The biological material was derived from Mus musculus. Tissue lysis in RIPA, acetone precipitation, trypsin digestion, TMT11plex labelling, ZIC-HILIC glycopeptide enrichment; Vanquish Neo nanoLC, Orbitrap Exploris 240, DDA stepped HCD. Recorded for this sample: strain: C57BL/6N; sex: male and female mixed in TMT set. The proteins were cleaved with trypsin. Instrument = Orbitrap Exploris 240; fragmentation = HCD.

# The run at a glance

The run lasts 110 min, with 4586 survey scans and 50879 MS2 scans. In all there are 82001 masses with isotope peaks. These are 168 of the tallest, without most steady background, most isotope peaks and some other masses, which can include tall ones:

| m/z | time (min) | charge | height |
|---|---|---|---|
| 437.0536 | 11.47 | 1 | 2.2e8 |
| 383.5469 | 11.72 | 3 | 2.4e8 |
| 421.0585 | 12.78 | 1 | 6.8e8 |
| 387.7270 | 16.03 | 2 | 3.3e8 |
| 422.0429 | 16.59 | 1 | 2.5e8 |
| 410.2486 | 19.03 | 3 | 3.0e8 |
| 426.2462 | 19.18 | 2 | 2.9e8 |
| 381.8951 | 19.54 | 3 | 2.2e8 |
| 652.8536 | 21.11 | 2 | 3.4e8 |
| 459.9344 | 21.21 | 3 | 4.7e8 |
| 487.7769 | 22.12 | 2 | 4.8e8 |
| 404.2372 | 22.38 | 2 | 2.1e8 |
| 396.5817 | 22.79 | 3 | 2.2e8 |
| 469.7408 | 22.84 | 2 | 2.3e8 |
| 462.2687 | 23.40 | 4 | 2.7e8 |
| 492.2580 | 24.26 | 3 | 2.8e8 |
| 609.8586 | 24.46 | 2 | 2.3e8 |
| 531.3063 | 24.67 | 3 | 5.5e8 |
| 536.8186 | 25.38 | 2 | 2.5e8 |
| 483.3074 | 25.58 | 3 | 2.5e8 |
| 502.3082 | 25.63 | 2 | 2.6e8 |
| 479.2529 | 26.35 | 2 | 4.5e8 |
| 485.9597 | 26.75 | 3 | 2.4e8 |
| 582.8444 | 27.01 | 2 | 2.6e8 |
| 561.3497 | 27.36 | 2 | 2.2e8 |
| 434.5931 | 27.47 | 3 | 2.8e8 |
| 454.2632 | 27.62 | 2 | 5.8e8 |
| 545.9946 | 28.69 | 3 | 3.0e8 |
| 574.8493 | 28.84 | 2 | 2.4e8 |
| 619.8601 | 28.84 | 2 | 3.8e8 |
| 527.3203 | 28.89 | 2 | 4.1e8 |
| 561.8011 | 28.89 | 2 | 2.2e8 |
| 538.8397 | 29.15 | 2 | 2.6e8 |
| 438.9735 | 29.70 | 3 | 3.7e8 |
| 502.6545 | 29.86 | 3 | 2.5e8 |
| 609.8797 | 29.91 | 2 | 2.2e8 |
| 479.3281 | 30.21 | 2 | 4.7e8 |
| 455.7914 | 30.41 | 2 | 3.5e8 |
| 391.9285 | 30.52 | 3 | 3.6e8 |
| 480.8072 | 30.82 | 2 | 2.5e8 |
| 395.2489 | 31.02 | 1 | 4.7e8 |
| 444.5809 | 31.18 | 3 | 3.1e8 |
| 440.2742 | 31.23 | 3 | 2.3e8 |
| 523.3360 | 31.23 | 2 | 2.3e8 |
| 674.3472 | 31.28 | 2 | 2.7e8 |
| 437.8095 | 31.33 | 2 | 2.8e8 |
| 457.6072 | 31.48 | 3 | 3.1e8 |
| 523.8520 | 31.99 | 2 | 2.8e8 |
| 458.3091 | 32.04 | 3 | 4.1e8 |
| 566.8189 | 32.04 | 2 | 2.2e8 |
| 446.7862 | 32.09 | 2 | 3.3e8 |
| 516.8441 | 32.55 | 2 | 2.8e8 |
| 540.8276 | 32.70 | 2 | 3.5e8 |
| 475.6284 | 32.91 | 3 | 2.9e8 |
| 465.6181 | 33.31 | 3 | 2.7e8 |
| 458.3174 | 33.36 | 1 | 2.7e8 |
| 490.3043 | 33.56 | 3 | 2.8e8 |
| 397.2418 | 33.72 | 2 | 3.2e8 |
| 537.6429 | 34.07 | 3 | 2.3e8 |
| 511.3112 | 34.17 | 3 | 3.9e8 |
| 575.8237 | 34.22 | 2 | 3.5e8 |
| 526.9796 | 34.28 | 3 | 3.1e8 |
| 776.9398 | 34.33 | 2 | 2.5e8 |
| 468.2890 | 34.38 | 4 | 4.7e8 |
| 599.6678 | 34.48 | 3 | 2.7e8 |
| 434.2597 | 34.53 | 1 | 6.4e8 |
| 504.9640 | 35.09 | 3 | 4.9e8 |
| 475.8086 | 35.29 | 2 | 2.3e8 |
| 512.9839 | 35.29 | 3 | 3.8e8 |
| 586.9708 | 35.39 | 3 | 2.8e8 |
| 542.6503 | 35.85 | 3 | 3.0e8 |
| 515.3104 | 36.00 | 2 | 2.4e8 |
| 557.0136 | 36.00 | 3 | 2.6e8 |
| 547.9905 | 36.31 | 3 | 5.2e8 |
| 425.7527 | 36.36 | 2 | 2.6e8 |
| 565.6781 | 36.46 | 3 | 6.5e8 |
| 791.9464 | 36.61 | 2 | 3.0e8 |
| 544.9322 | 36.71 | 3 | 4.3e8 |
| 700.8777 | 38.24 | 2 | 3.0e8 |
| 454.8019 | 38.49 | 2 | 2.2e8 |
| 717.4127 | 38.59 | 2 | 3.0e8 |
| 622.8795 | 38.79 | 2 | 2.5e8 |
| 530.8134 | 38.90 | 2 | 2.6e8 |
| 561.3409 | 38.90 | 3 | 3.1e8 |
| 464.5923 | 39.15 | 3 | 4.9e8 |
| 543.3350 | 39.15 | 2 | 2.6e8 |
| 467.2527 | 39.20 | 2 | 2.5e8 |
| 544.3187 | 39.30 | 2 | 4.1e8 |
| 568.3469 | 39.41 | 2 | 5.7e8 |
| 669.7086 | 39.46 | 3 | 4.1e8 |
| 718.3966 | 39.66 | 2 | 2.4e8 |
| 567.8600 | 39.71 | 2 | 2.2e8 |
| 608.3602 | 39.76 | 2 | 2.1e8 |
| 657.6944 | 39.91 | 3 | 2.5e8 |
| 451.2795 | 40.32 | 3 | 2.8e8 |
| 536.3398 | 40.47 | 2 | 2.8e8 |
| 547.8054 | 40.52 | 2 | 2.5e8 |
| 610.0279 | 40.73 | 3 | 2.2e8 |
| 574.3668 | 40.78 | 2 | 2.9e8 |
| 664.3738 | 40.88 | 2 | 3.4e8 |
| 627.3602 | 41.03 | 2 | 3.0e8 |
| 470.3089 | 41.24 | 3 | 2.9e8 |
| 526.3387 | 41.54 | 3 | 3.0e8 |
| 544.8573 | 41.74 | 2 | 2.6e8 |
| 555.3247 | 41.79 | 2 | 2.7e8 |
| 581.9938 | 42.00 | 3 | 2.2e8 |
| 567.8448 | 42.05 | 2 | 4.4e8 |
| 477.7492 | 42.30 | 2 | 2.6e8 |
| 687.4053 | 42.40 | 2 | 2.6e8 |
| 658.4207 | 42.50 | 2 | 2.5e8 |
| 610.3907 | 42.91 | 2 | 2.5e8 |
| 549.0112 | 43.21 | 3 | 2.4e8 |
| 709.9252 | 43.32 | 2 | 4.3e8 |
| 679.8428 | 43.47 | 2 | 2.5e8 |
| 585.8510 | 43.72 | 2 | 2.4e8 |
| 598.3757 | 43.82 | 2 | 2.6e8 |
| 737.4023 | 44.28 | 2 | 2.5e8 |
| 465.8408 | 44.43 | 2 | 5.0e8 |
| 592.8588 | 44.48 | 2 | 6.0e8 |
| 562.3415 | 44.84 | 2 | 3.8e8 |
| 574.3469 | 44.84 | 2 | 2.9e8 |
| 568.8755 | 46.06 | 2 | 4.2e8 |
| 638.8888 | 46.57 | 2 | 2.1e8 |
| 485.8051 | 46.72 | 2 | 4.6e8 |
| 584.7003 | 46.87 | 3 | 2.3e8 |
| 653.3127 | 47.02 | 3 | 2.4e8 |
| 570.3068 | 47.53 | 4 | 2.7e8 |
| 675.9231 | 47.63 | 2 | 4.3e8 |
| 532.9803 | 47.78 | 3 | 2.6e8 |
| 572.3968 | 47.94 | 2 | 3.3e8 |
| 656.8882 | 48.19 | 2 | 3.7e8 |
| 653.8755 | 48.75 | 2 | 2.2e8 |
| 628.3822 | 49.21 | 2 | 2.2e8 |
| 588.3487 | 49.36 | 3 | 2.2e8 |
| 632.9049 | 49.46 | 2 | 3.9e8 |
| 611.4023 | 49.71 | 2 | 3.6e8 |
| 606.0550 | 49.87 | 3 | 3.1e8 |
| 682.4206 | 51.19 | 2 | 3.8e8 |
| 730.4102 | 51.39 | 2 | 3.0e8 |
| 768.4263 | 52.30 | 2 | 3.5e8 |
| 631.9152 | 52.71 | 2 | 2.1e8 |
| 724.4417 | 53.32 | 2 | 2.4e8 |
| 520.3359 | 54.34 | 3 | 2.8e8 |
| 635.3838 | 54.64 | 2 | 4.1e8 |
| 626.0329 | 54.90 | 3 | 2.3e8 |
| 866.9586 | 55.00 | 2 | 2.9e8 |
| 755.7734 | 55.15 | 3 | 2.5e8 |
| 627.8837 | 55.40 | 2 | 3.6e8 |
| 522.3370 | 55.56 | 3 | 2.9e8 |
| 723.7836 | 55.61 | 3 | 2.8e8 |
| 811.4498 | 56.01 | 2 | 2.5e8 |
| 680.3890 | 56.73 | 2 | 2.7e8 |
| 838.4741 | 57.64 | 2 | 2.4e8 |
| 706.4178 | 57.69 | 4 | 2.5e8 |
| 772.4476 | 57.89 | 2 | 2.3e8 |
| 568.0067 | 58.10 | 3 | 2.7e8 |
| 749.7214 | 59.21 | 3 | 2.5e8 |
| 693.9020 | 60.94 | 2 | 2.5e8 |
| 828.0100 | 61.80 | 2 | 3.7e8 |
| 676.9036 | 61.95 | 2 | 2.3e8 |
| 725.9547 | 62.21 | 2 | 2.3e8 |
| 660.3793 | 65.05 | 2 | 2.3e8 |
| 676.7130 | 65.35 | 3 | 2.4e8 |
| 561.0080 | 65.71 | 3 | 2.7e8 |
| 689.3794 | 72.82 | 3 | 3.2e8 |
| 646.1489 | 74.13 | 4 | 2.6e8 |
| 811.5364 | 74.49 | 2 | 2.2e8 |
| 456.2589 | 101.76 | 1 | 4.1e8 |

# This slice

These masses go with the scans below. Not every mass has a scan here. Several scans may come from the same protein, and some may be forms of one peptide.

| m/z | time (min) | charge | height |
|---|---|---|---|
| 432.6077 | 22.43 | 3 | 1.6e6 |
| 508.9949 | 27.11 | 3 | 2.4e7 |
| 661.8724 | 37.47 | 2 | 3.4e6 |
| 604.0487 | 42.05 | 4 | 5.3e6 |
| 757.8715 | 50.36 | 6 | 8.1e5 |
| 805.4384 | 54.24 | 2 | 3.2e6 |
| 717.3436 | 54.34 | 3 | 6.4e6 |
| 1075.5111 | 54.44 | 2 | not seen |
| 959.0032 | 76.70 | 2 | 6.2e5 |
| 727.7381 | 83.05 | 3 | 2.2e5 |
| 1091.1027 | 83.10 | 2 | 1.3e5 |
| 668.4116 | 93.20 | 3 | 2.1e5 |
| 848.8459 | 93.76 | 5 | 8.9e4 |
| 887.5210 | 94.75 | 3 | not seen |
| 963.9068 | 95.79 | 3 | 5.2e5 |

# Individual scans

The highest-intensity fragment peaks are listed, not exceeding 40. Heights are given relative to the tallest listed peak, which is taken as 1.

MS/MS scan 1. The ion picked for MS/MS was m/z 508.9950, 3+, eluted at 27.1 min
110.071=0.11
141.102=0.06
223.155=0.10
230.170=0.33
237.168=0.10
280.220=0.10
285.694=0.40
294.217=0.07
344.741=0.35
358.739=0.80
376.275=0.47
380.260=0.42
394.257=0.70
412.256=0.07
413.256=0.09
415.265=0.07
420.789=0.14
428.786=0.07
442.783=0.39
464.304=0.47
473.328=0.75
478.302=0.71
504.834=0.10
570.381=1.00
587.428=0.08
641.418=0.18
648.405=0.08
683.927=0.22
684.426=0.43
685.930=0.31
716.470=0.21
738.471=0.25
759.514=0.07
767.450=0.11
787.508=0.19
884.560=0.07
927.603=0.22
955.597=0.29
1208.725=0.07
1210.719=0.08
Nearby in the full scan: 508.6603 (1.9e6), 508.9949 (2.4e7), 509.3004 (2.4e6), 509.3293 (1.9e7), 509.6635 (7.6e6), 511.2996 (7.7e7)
Annotation: 376.275 = y(1) +K[TMT6plex], 473.328 = y(2) +P, 237.168 = y(2)(2+), 570.381 = y(3) +P, 285.694 = y(3)(2+), 641.418 = y(4) +A, 738.471 = y(5) +P, 587.428 = b(1) +[TMT6plex]-K[TMT6plex], 294.217 = b(1)(2+), 716.470 = b(2) +E, 358.739 = b(2)(2+), 787.508 = b(3) +A, 394.257 = b(3)(2+), 884.560 = b(4) +P, 442.783 = b(4)(2+), 955.597 = b(5) +A, 478.302 = b(5)(2+), 759.514 = a(3), 927.603 = a(5), 230.170 = intact tag
Peptide call: [TMT6plex]-K[TMT6plex]EAPAPPK[TMT6plex]
Estimated confidence: near certain
Also possible: none close
Protein: Large ribosomal subunit protein uL23 (Rpl23a, P62751)

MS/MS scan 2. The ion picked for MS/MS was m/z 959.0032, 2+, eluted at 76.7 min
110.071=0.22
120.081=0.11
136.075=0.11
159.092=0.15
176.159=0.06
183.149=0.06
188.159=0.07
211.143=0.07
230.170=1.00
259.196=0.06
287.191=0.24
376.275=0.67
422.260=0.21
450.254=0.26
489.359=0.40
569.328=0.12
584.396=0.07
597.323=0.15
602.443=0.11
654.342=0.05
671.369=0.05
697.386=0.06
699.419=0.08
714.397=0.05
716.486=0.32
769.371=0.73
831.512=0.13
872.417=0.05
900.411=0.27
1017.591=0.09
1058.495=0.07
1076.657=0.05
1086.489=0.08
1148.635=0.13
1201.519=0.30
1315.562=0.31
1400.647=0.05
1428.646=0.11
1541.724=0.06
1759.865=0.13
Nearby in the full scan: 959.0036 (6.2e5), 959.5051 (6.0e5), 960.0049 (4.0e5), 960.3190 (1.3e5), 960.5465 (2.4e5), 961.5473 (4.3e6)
Annotation: 376.275 = y(1) +K[TMT6plex], 489.359 = y(2) +L, 602.443 = y(3) +I, 716.486 = y(4) +N, 831.512 = y(5) +D, 1017.591 = y(6) +W, 1148.635 = y(7) +M, 287.191 = b(1) +[TMT6plex]-G, 450.254 = b(2) +Y, 597.323 = b(3) +F, 654.342 = b(4) +G, 769.371 = b(5) +D, 900.411 = b(6) +M, 1086.489 = b(7) +W, 1201.519 = b(8) +D, 1315.562 = b(9) +N, 1428.646 = b(10) +I, 1541.724 = b(11) +L, 259.196 = a(1), 422.260 = a(2), 569.328 = a(3), 872.417 = a(6), 1058.495 = a(7), 1400.647 = a(10), 120.081 = Imm-F, 136.075 = Imm-Y, 159.092 = Imm-W, 230.170 = intact tag
Peptide call: [TMT6plex]-GYFGDMWDNILK[TMT6plex]
Estimated confidence: near certain
Also possible: none close
Protein: Fatty-acid amide hydrolase 1 (Faah, O08914)

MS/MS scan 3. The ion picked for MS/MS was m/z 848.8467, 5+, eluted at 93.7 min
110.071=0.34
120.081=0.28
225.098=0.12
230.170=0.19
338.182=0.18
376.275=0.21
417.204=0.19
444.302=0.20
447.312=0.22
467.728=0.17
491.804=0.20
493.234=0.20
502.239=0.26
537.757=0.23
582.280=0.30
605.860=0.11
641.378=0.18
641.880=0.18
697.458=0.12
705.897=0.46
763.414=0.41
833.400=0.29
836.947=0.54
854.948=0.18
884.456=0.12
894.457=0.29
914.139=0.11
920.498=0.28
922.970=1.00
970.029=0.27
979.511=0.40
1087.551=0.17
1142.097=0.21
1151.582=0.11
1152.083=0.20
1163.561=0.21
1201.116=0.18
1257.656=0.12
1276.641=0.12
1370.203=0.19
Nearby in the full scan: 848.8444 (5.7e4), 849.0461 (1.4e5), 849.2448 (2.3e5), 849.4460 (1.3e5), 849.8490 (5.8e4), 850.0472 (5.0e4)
Annotation: 376.275 = y(1) +K[TMT6plex], 447.312 = y(2) +A, 697.458 = y(4) +HL, 491.804 = y(6)(2+) +RE, 605.860 = y(8)(2+) +LD, 641.378 = y(9)(2+) +A, 705.897 = y(10)(2+) +E, 763.414 = y(11)(2+) +D, 836.947 = y(12)(2+) +F, 894.457 = y(13)(2+) +D, 922.970 = y(14)(2+) +G, 979.511 = y(15)(2+) +I, 1087.551 = y(17)(2+) +SE, 1151.582 = y(18)(2+) +Q, 1201.116 = y(19)(2+) +V, 1257.656 = y(20)(2+) +I, 884.456 = y(21)(3+) +H, 444.302 = b(2) +[TMT6plex]-LT, 833.400 = b(5) +C[Carbamidomethyl]ND, 1163.561 = b(9), 1276.641 = b(10) +L, 920.498 = b(15)(2+), 970.029 = b(16)(2+) +V, 1142.097 = b(19)(2+) +QSE, 854.948 = b(14)-H2O(2+), 225.098 = internal SH, 338.182 = internal ISH, 110.071 = Imm-H, 120.081 = Imm-F, 230.170 = intact tag, 641.880 = y(9)(2+) iso1, 1152.083 = y(18)(2+) iso1
Peptide call: [TMT6plex]-LTC[Carbamidomethyl]NDTSAALLISHIVQSEIGDFDEALDREHLAK[TMT6plex]
Estimated confidence: near certain
Also possible: none close
Protein: FERM, ARHGEF and pleckstrin domain-containing protein 1 (Farp1, F8VPU2)

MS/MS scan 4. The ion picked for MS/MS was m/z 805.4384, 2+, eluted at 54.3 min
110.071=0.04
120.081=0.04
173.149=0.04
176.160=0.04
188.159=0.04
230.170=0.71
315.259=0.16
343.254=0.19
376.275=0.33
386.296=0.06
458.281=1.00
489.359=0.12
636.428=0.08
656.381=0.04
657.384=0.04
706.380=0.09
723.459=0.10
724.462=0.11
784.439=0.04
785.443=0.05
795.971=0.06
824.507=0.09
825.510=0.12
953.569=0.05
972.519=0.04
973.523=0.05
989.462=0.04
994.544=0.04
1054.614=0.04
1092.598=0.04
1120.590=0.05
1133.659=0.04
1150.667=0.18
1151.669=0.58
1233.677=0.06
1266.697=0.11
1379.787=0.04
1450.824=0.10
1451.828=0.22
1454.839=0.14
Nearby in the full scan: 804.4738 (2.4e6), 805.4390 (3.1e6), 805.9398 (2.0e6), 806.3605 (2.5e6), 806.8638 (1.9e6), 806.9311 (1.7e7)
Annotation: 376.275 = y(1) +K[TMT6plex], 230.170 = intact tag
Peptide call: [TMT6plex]-DVDSLALC[Carbamidomethyl]MK[TMT6plex]
Estimated confidence: toss-up
Also possible: none close
Protein: Fatty-acid amide hydrolase 1 (Faah, O08914), if the peptide is right
Likely co-fragmented peptide: [TMT6plex]-LDPTQTSFLK[TMT6plex] (2+, m/z 804.47): 458.281 = b(2), 489.359 = y(2), 636.428 = y(3), 656.381 = b(4), 723.459 = y(4), 784.439 = b(5), 824.507 = y(5), 972.519 = b(7), 1150.667 = y(8)

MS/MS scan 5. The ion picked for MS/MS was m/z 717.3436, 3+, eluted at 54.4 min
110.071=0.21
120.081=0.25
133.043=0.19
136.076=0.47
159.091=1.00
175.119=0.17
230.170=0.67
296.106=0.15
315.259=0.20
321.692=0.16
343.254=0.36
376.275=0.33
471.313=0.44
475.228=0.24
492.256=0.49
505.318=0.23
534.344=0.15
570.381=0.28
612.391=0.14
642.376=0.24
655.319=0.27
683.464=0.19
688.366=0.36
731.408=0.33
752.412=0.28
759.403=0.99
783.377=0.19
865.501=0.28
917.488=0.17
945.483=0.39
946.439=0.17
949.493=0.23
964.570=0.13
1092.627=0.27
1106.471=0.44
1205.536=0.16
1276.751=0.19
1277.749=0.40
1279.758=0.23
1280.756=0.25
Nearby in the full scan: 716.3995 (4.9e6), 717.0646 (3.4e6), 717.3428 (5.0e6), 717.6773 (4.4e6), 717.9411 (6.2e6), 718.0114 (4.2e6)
Annotation: 175.119 = y(1) +R, 492.256 = y(4) +PGY, 655.319 = y(5) +Y, 783.377 = y(6) +Q, 946.439 = y(7) +Y, 1106.471 = y(8) +C[Carbamidomethyl], 1205.536 = y(9) +V, 343.254 = b(1) +[TMT6plex]-I, 471.313 = b(2) +Q, 688.366 = b(4) +C[Carbamidomethyl]G, 759.403 = b(5) +A, 945.483 = b(6) +W, 475.228 = y(4)-NH3, 315.259 = a(1), 731.408 = a(5), 917.488 = a(6), 133.043 = Imm-C(cam), 136.076 = Imm-Y, 159.091 = Imm-W, 230.170 = intact tag
Peptide call: [TMT6plex]-IQC[Carbamidomethyl]GAWVC[Carbamidomethyl]YQYPGYR
Estimated confidence: near certain
Also possible: none close
Protein: Beta-crystallin A1 (Cryba1, P02525)
Likely co-fragmented peptide: [TMT6plex]-IQVLSMTGK[TMT6plex] (2+, m/z 717.94): 376.275 = y(1), 534.344 = y(3), 570.381 = b(3), 683.464 = b(4), 752.412 = y(5), 865.501 = y(6), 964.570 = y(7), 1092.627 = y(8)

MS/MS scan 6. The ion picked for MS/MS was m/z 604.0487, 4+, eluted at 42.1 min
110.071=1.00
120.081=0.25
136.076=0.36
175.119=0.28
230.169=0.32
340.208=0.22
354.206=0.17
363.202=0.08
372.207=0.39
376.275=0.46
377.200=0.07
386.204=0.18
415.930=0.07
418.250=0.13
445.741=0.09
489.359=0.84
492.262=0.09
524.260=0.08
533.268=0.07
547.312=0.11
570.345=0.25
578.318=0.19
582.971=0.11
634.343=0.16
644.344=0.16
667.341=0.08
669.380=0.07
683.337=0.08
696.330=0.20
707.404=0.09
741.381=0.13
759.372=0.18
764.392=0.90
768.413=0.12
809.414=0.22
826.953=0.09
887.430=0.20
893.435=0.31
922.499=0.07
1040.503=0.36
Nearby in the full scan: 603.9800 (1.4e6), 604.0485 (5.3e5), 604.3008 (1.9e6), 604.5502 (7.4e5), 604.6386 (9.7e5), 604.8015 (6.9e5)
Annotation: 376.275 = y(1) +K[TMT6plex], 768.413 = y(5), 578.318 = b(3) +[TMT6plex]-GYQ, 741.381 = b(4) +Y, 110.071 = Imm-H, 136.076 = Imm-Y, 230.169 = intact tag
Peptide call: [TMT6plex]-GYQYILEC[Carbamidomethyl]DHHGGDYK[TMT6plex]
Estimated confidence: very likely
Also possible: none close
Protein: Beta-crystallin A1 (Cryba1, P02525)

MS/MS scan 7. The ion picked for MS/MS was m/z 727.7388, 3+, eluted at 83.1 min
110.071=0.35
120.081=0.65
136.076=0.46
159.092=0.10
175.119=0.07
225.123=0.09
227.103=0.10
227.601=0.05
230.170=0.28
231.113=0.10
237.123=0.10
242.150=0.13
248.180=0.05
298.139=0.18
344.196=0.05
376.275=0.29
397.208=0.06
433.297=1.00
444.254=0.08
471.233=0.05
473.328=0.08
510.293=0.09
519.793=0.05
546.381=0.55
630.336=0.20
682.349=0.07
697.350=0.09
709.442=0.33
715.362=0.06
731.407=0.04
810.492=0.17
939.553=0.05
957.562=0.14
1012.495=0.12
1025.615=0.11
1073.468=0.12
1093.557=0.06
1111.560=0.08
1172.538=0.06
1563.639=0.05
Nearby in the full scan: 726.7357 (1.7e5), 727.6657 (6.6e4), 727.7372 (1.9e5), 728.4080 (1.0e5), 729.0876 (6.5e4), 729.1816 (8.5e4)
Annotation: 376.275 = y(1) +K[TMT6plex], 433.297 = y(2) +G, 546.381 = y(3) +L, 709.442 = y(4) +Y, 810.492 = y(5) +T, 957.562 = y(6) +F, 242.150 = b(2) +LQ, 715.362 = b(7), 1012.495 = b(10) +PEA, 1111.560 = b(11) +V, 939.553 = y(6)-H2O, 225.123 = b(2)-NH3, 697.350 = b(7)-H2O, 1093.557 = b(11)-H2O, 227.103 = internal PE, 298.139 = internal PEA, 397.208 = internal PEAV, 510.293 = internal PEAVL, 120.081 = Imm-F, 136.076 = Imm-Y, 230.170 = intact tag
Peptide call: LQSGELSPEAVLFTYLGK[TMT6plex]
Estimated confidence: near certain
Also possible: none close
Protein: Fatty-acid amide hydrolase 1 (Faah, O08914)

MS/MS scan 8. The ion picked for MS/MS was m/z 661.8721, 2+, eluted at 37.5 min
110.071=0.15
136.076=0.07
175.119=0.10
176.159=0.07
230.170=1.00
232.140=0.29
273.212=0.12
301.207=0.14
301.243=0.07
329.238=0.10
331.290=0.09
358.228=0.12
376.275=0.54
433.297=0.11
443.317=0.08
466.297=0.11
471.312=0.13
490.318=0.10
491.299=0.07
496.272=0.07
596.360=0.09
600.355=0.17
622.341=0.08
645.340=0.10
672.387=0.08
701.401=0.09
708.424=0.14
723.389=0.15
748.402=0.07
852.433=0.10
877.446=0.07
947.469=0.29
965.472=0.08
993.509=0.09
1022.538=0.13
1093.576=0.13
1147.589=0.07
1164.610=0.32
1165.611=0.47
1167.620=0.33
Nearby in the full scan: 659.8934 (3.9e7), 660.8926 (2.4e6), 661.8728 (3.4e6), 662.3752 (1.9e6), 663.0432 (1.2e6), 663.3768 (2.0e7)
Annotation: 376.275 = y(1) +K[TMT6plex], 491.299 = y(2) +D, 622.341 = y(3) +M, 723.389 = y(4) +T, 852.433 = y(5) +E, 1022.538 = y(7) +GL, 301.207 = b(1) +[TMT6plex]-A, 358.228 = b(2) +G, 471.312 = b(3) +L, 600.355 = b(4) +E, 701.401 = b(5) +T, 947.469 = b(7) +MD, 273.212 = a(1), 443.317 = a(3), 230.170 = intact tag
Peptide call: [TMT6plex]-AGLETMDK[TMT6plex]
Estimated confidence: near certain
Also possible: none close
Protein: Fatty-acid amide hydrolase 1 (Faah, O08914)

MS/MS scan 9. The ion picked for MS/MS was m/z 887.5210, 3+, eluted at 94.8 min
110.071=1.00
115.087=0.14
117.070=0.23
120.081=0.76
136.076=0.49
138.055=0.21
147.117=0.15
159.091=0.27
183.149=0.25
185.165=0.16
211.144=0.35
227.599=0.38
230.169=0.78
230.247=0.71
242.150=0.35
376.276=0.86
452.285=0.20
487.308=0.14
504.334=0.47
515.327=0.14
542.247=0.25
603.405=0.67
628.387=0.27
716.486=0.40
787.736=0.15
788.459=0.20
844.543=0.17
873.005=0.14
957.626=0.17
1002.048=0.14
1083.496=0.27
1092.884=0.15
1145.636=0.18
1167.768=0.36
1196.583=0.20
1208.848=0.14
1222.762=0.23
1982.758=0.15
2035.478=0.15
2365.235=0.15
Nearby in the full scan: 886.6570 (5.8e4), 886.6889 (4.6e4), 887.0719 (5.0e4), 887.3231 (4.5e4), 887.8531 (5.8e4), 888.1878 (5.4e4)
Annotation: 376.276 = y(1) +K[TMT6plex], 504.334 = y(2) +Q, 603.405 = y(3) +V, 716.486 = y(4) +L, 844.543 = y(5) +Q, 957.626 = y(6) +L, 1167.768 = y(8) +PL, 242.150 = b(2) +LQ, 1083.496 = b(10), 1196.583 = b(11) +L, 487.308 = y(2)-NH3, 452.285 = internal PLLQ, 230.169 = intact tag
Peptide call: LQNPDLDSEALLALPLLQLVQK[TMT6plex]
Estimated confidence: very likely
Also possible: none close
Protein: Fatty-acid amide hydrolase 1 (Faah, O08914)

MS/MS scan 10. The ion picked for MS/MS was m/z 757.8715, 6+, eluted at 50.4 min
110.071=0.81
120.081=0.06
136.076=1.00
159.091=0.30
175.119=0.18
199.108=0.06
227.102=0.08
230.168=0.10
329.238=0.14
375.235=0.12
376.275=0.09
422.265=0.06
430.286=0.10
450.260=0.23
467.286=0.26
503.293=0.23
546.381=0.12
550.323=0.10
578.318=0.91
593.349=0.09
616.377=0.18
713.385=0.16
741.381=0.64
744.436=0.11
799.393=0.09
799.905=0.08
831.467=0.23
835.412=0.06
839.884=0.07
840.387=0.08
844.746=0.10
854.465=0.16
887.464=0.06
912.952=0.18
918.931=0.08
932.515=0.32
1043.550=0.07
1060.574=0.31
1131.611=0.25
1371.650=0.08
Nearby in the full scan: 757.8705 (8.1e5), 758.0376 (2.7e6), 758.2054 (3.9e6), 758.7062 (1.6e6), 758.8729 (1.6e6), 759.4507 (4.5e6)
Annotation: 175.119 = y(1) +R, 375.235 = y(3) +SI, 503.293 = y(4) +Q, 616.377 = y(5) +I, 744.436 = y(6) +Q, 831.467 = y(7) +S, 932.515 = y(8) +T, 1060.574 = y(9) +Q, 1131.611 = y(10) +A, 799.905 = y(14)(2+), 912.952 = y(16)(2+) +PE, 578.318 = b(3) +[TMT6plex]-GYQ, 741.381 = b(4) +Y, 854.465 = b(5) +I, 1371.650 = b(9), 844.746 = b(17)(3+), 1043.550 = y(9)-NH3, 550.323 = a(3), 713.385 = a(4), 199.108 = internal PE-CO, 227.102 = internal PE, 110.071 = Imm-H, 136.076 = Imm-Y, 159.091 = Imm-W, 230.168 = intact tag
Peptide call: [TMT6plex]-GYQYILEC[Carbamidomethyl]DHHGGDYK[TMT6plex]HWPEWGSHAQTSQIQSIR
Estimated confidence: near certain
Also possible: none close
Protein: Beta-crystallin A1 (Cryba1, P02525)

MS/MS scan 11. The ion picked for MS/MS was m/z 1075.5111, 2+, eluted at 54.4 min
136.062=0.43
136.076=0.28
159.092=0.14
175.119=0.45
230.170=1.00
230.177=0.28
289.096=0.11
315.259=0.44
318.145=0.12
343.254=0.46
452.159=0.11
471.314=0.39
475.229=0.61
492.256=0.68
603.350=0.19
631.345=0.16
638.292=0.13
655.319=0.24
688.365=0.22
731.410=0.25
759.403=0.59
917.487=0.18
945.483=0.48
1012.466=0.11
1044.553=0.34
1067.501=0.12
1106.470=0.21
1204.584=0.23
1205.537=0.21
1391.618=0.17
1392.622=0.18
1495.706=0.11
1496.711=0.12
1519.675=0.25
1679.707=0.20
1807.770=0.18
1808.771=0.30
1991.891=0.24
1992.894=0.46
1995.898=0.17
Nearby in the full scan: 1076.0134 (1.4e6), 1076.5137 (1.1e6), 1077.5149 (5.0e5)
Same neutral mass as scan 5, at another charge and at about the same time. The peaks in common include that scan's b(4), b(5), b(6), y(1), y(4), y(5), y(8) and y(9).
Annotation: 175.119 = y(1) +R, 492.256 = y(4) +PGY, 655.319 = y(5) +Y, 1106.470 = y(8) +C[Carbamidomethyl]YQ, 1205.537 = y(9) +V, 1391.618 = y(10) +W, 1519.675 = y(12) +GA, 1679.707 = y(13) +C[Carbamidomethyl], 1807.770 = y(14) +Q, 343.254 = b(1) +[TMT6plex]-I, 471.314 = b(2) +Q, 631.345 = b(3) +C[Carbamidomethyl], 688.365 = b(4) +G, 759.403 = b(5) +A, 945.483 = b(6) +W, 1044.553 = b(7) +V, 1204.584 = b(8) +C[Carbamidomethyl], 1495.706 = b(10) +YQ, 475.229 = y(4)-NH3, 638.292 = y(5)-NH3, 315.259 = a(1), 603.350 = a(3), 731.410 = a(5), 917.487 = a(6), 289.096 = internal QC[Carbamidomethyl], 318.145 = internal YPG, 452.159 = internal C[Carbamidomethyl]YQ, 136.076 = Imm-Y, 159.092 = Imm-W, 230.170 = intact tag, 1392.622 = y(10) iso1, 1496.711 = b(10) iso1, 1808.771 = y(14) iso1
Peptide call: [TMT6plex]-IQC[Carbamidomethyl]GAWVC[Carbamidomethyl]YQYPGYR
Estimated confidence: near certain
Also possible: none close
Protein: Beta-crystallin A1 (Cryba1, P02525)

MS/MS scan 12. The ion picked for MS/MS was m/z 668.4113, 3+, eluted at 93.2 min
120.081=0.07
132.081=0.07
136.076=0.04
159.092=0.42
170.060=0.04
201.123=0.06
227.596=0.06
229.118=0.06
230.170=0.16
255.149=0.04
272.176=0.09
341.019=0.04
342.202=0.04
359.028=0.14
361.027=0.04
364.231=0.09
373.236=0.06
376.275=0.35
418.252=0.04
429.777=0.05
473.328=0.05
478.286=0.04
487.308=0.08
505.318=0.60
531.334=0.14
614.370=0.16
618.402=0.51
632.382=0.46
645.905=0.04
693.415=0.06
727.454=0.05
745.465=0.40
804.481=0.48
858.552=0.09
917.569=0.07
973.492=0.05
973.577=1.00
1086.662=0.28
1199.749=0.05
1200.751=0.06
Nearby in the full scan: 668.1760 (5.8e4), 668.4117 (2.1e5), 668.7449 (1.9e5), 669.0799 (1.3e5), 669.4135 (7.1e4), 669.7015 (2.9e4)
Annotation: 376.275 = y(1) +K[TMT6plex], 505.318 = y(2) +E, 618.402 = y(3) +L, 804.481 = y(4) +W, 917.569 = y(5) +I, 418.252 = b(2) +[TMT6plex]-TS, 531.334 = b(3) +L, 632.382 = b(4) +T, 745.465 = b(5) +L, 858.552 = b(6) +L, 973.577 = b(7) +D, 1086.662 = b(8) +L, 1199.749 = b(9) +I, 487.308 = y(2)-H2O, 614.370 = b(4)-H2O, 727.454 = b(5)-H2O, 201.123 = internal SL, 229.118 = internal LD, 342.202 = internal LLD, 159.092 = Imm-W, 230.170 = intact tag, 1200.751 = b(9) iso1
Peptide call: [TMT6plex]-TSLTLLDLIWLEK[TMT6plex]
Estimated confidence: near certain
Also possible: none close
Protein: NADH-ubiquinone oxidoreductase chain 5 (Mtnd5, P03921)

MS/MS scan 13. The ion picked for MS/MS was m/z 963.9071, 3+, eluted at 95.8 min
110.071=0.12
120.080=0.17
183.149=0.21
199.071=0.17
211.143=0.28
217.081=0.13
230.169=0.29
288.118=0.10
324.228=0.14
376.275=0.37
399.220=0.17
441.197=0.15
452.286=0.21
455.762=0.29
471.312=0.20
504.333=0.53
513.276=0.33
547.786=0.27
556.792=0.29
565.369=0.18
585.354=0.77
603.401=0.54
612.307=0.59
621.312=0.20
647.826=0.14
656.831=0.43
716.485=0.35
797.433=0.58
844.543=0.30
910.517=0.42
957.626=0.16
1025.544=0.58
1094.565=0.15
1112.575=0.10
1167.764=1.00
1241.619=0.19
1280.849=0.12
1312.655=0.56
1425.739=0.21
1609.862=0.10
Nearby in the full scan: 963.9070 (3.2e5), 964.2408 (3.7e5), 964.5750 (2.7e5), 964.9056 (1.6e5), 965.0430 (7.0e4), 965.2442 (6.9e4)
Against scan 9, this peptide measures about 229.16 Da heavier. Shared peaks include that scan's y(1), y(2), y(3), y(4), y(5), y(6) and y(8). Shifted by that mass: that scan's b(2) to 471.312, b(10) to 1312.655, b(11) to 1425.739.
Annotation: 376.275 = y(1) +K[TMT6plex], 504.333 = y(2) +Q, 603.401 = y(3) +V, 716.485 = y(4) +L, 844.543 = y(5) +Q, 957.626 = y(6) +L, 1167.764 = y(8) +PL, 1280.849 = y(9) +L, 471.312 = b(2) +[TMT6plex]-LQ, 585.354 = b(3) +N, 797.433 = b(5) +PD, 910.517 = b(6) +L, 1025.544 = b(7) +D, 1112.575 = b(8) +S, 1241.619 = b(9) +E, 1312.655 = b(10) +A, 1425.739 = b(11) +L, 1609.862 = b(13) +LA, 1094.565 = b(8)-H2O, 183.149 = internal LP-CO, 199.071 = internal SE-H2O, 211.143 = internal LP, 217.081 = internal SE, 288.118 = internal SEA, 324.228 = internal LPL, 441.197 = internal PDLD, 452.286 = internal PLLQ, 565.369 = internal PLLQL, 230.169 = intact tag
Peptide call: [TMT6plex]-LQNPDLDSEALLALPLLQLVQK[TMT6plex]
Estimated confidence: near certain
Also possible: none close
Protein: Fatty-acid amide hydrolase 1 (Faah, O08914)

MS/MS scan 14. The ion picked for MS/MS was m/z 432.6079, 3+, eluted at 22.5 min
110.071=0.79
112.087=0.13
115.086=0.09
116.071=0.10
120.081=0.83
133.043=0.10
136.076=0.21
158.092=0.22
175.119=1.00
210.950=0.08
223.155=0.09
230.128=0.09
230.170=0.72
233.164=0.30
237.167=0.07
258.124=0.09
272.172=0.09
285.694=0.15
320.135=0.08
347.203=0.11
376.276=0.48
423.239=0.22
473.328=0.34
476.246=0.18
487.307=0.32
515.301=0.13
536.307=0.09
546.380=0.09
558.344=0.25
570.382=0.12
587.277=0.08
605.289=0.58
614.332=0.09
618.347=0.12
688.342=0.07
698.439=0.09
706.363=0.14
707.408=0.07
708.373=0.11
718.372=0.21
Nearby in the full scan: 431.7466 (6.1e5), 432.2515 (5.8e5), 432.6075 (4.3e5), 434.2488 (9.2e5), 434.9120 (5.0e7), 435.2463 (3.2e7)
Compared with scan 1, the neutral mass is about 229.16 Da lighter. Recurring here: scan 1's y(1), y(2), y(2)(2+), y(3) and y(3)(2+). Shifted by that mass: scan 1's b(2) to 487.307, b(3) to 558.344.
Annotation: 376.276 = y(1) +K[TMT6plex], 473.328 = y(2) +P, 237.167 = y(2)(2+), 570.382 = y(3) +P, 285.694 = y(3)(2+), 487.307 = b(2) +K[TMT6plex]E, 558.344 = b(3) +A, 230.170 = intact tag
Peptide call: K[TMT6plex]EAPAPPK[TMT6plex]
Estimated confidence: toss-up
Also possible: none close
Protein: Large ribosomal subunit protein uL23 (Rpl23a, P62751), if the peptide is right

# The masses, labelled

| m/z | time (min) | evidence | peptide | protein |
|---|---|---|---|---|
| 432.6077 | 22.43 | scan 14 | K[TMT6plex]EAPAPPK[TMT6plex] (uncertain) | Rpl23a, if the peptide is right |
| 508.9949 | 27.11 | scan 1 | [TMT6plex]-K[TMT6plex]EAPAPPK[TMT6plex] | Rpl23a |
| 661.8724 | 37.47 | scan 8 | [TMT6plex]-AGLETMDK[TMT6plex] | Faah |
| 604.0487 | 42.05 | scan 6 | [TMT6plex]-GYQYILEC[Carbamidomethyl]DHHGGDYK[TMT6plex] | Cryba1 |
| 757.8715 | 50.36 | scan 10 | [TMT6plex]-GYQYILEC[Carbamidomethyl]DHHGGDYK[TMT6plex]HWPEWGSHAQTSQIQSIR | Cryba1 |
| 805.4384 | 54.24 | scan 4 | [TMT6plex]-DVDSLALC[Carbamidomethyl]MK[TMT6plex] (uncertain) | Faah, if the peptide is right |
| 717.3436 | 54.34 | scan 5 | [TMT6plex]-IQC[Carbamidomethyl]GAWVC[Carbamidomethyl]YQYPGYR | Cryba1 |
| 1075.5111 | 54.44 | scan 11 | [TMT6plex]-IQC[Carbamidomethyl]GAWVC[Carbamidomethyl]YQYPGYR | Cryba1 |
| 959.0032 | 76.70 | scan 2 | [TMT6plex]-GYFGDMWDNILK[TMT6plex] | Faah |
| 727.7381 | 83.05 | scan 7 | LQSGELSPEAVLFTYLGK[TMT6plex] | Faah |
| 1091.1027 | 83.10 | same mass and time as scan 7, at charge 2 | LQSGELSPEAVLFTYLGK[TMT6plex] | Faah |
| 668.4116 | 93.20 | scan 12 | [TMT6plex]-TSLTLLDLIWLEK[TMT6plex] | Mtnd5 |
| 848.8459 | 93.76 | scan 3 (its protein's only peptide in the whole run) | [TMT6plex]-LTC[Carbamidomethyl]NDTSAALLISHIVQSEIGDFDEALDREHLAK[TMT6plex] | Farp1 (rests on one peptide) |
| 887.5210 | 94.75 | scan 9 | LQNPDLDSEALLALPLLQLVQK[TMT6plex] | Faah |
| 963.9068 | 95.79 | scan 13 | [TMT6plex]-LQNPDLDSEALLALPLLQLVQK[TMT6plex] | Faah |

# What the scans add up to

- Scans 2, 7, 8, 9 and 13: 4 peptides of Fatty-acid amide hydrolase 1 (Faah, O08914). These scans cover residues 50-57, 64-103 and 525-536 of its 579 residues. Scan 4 may belong here too.
- Scans 5, 6, 10 and 11: 3 peptides of Beta-crystallin A1 (Cryba1, P02525). These scans cover residues 146-194 of its 198 residues.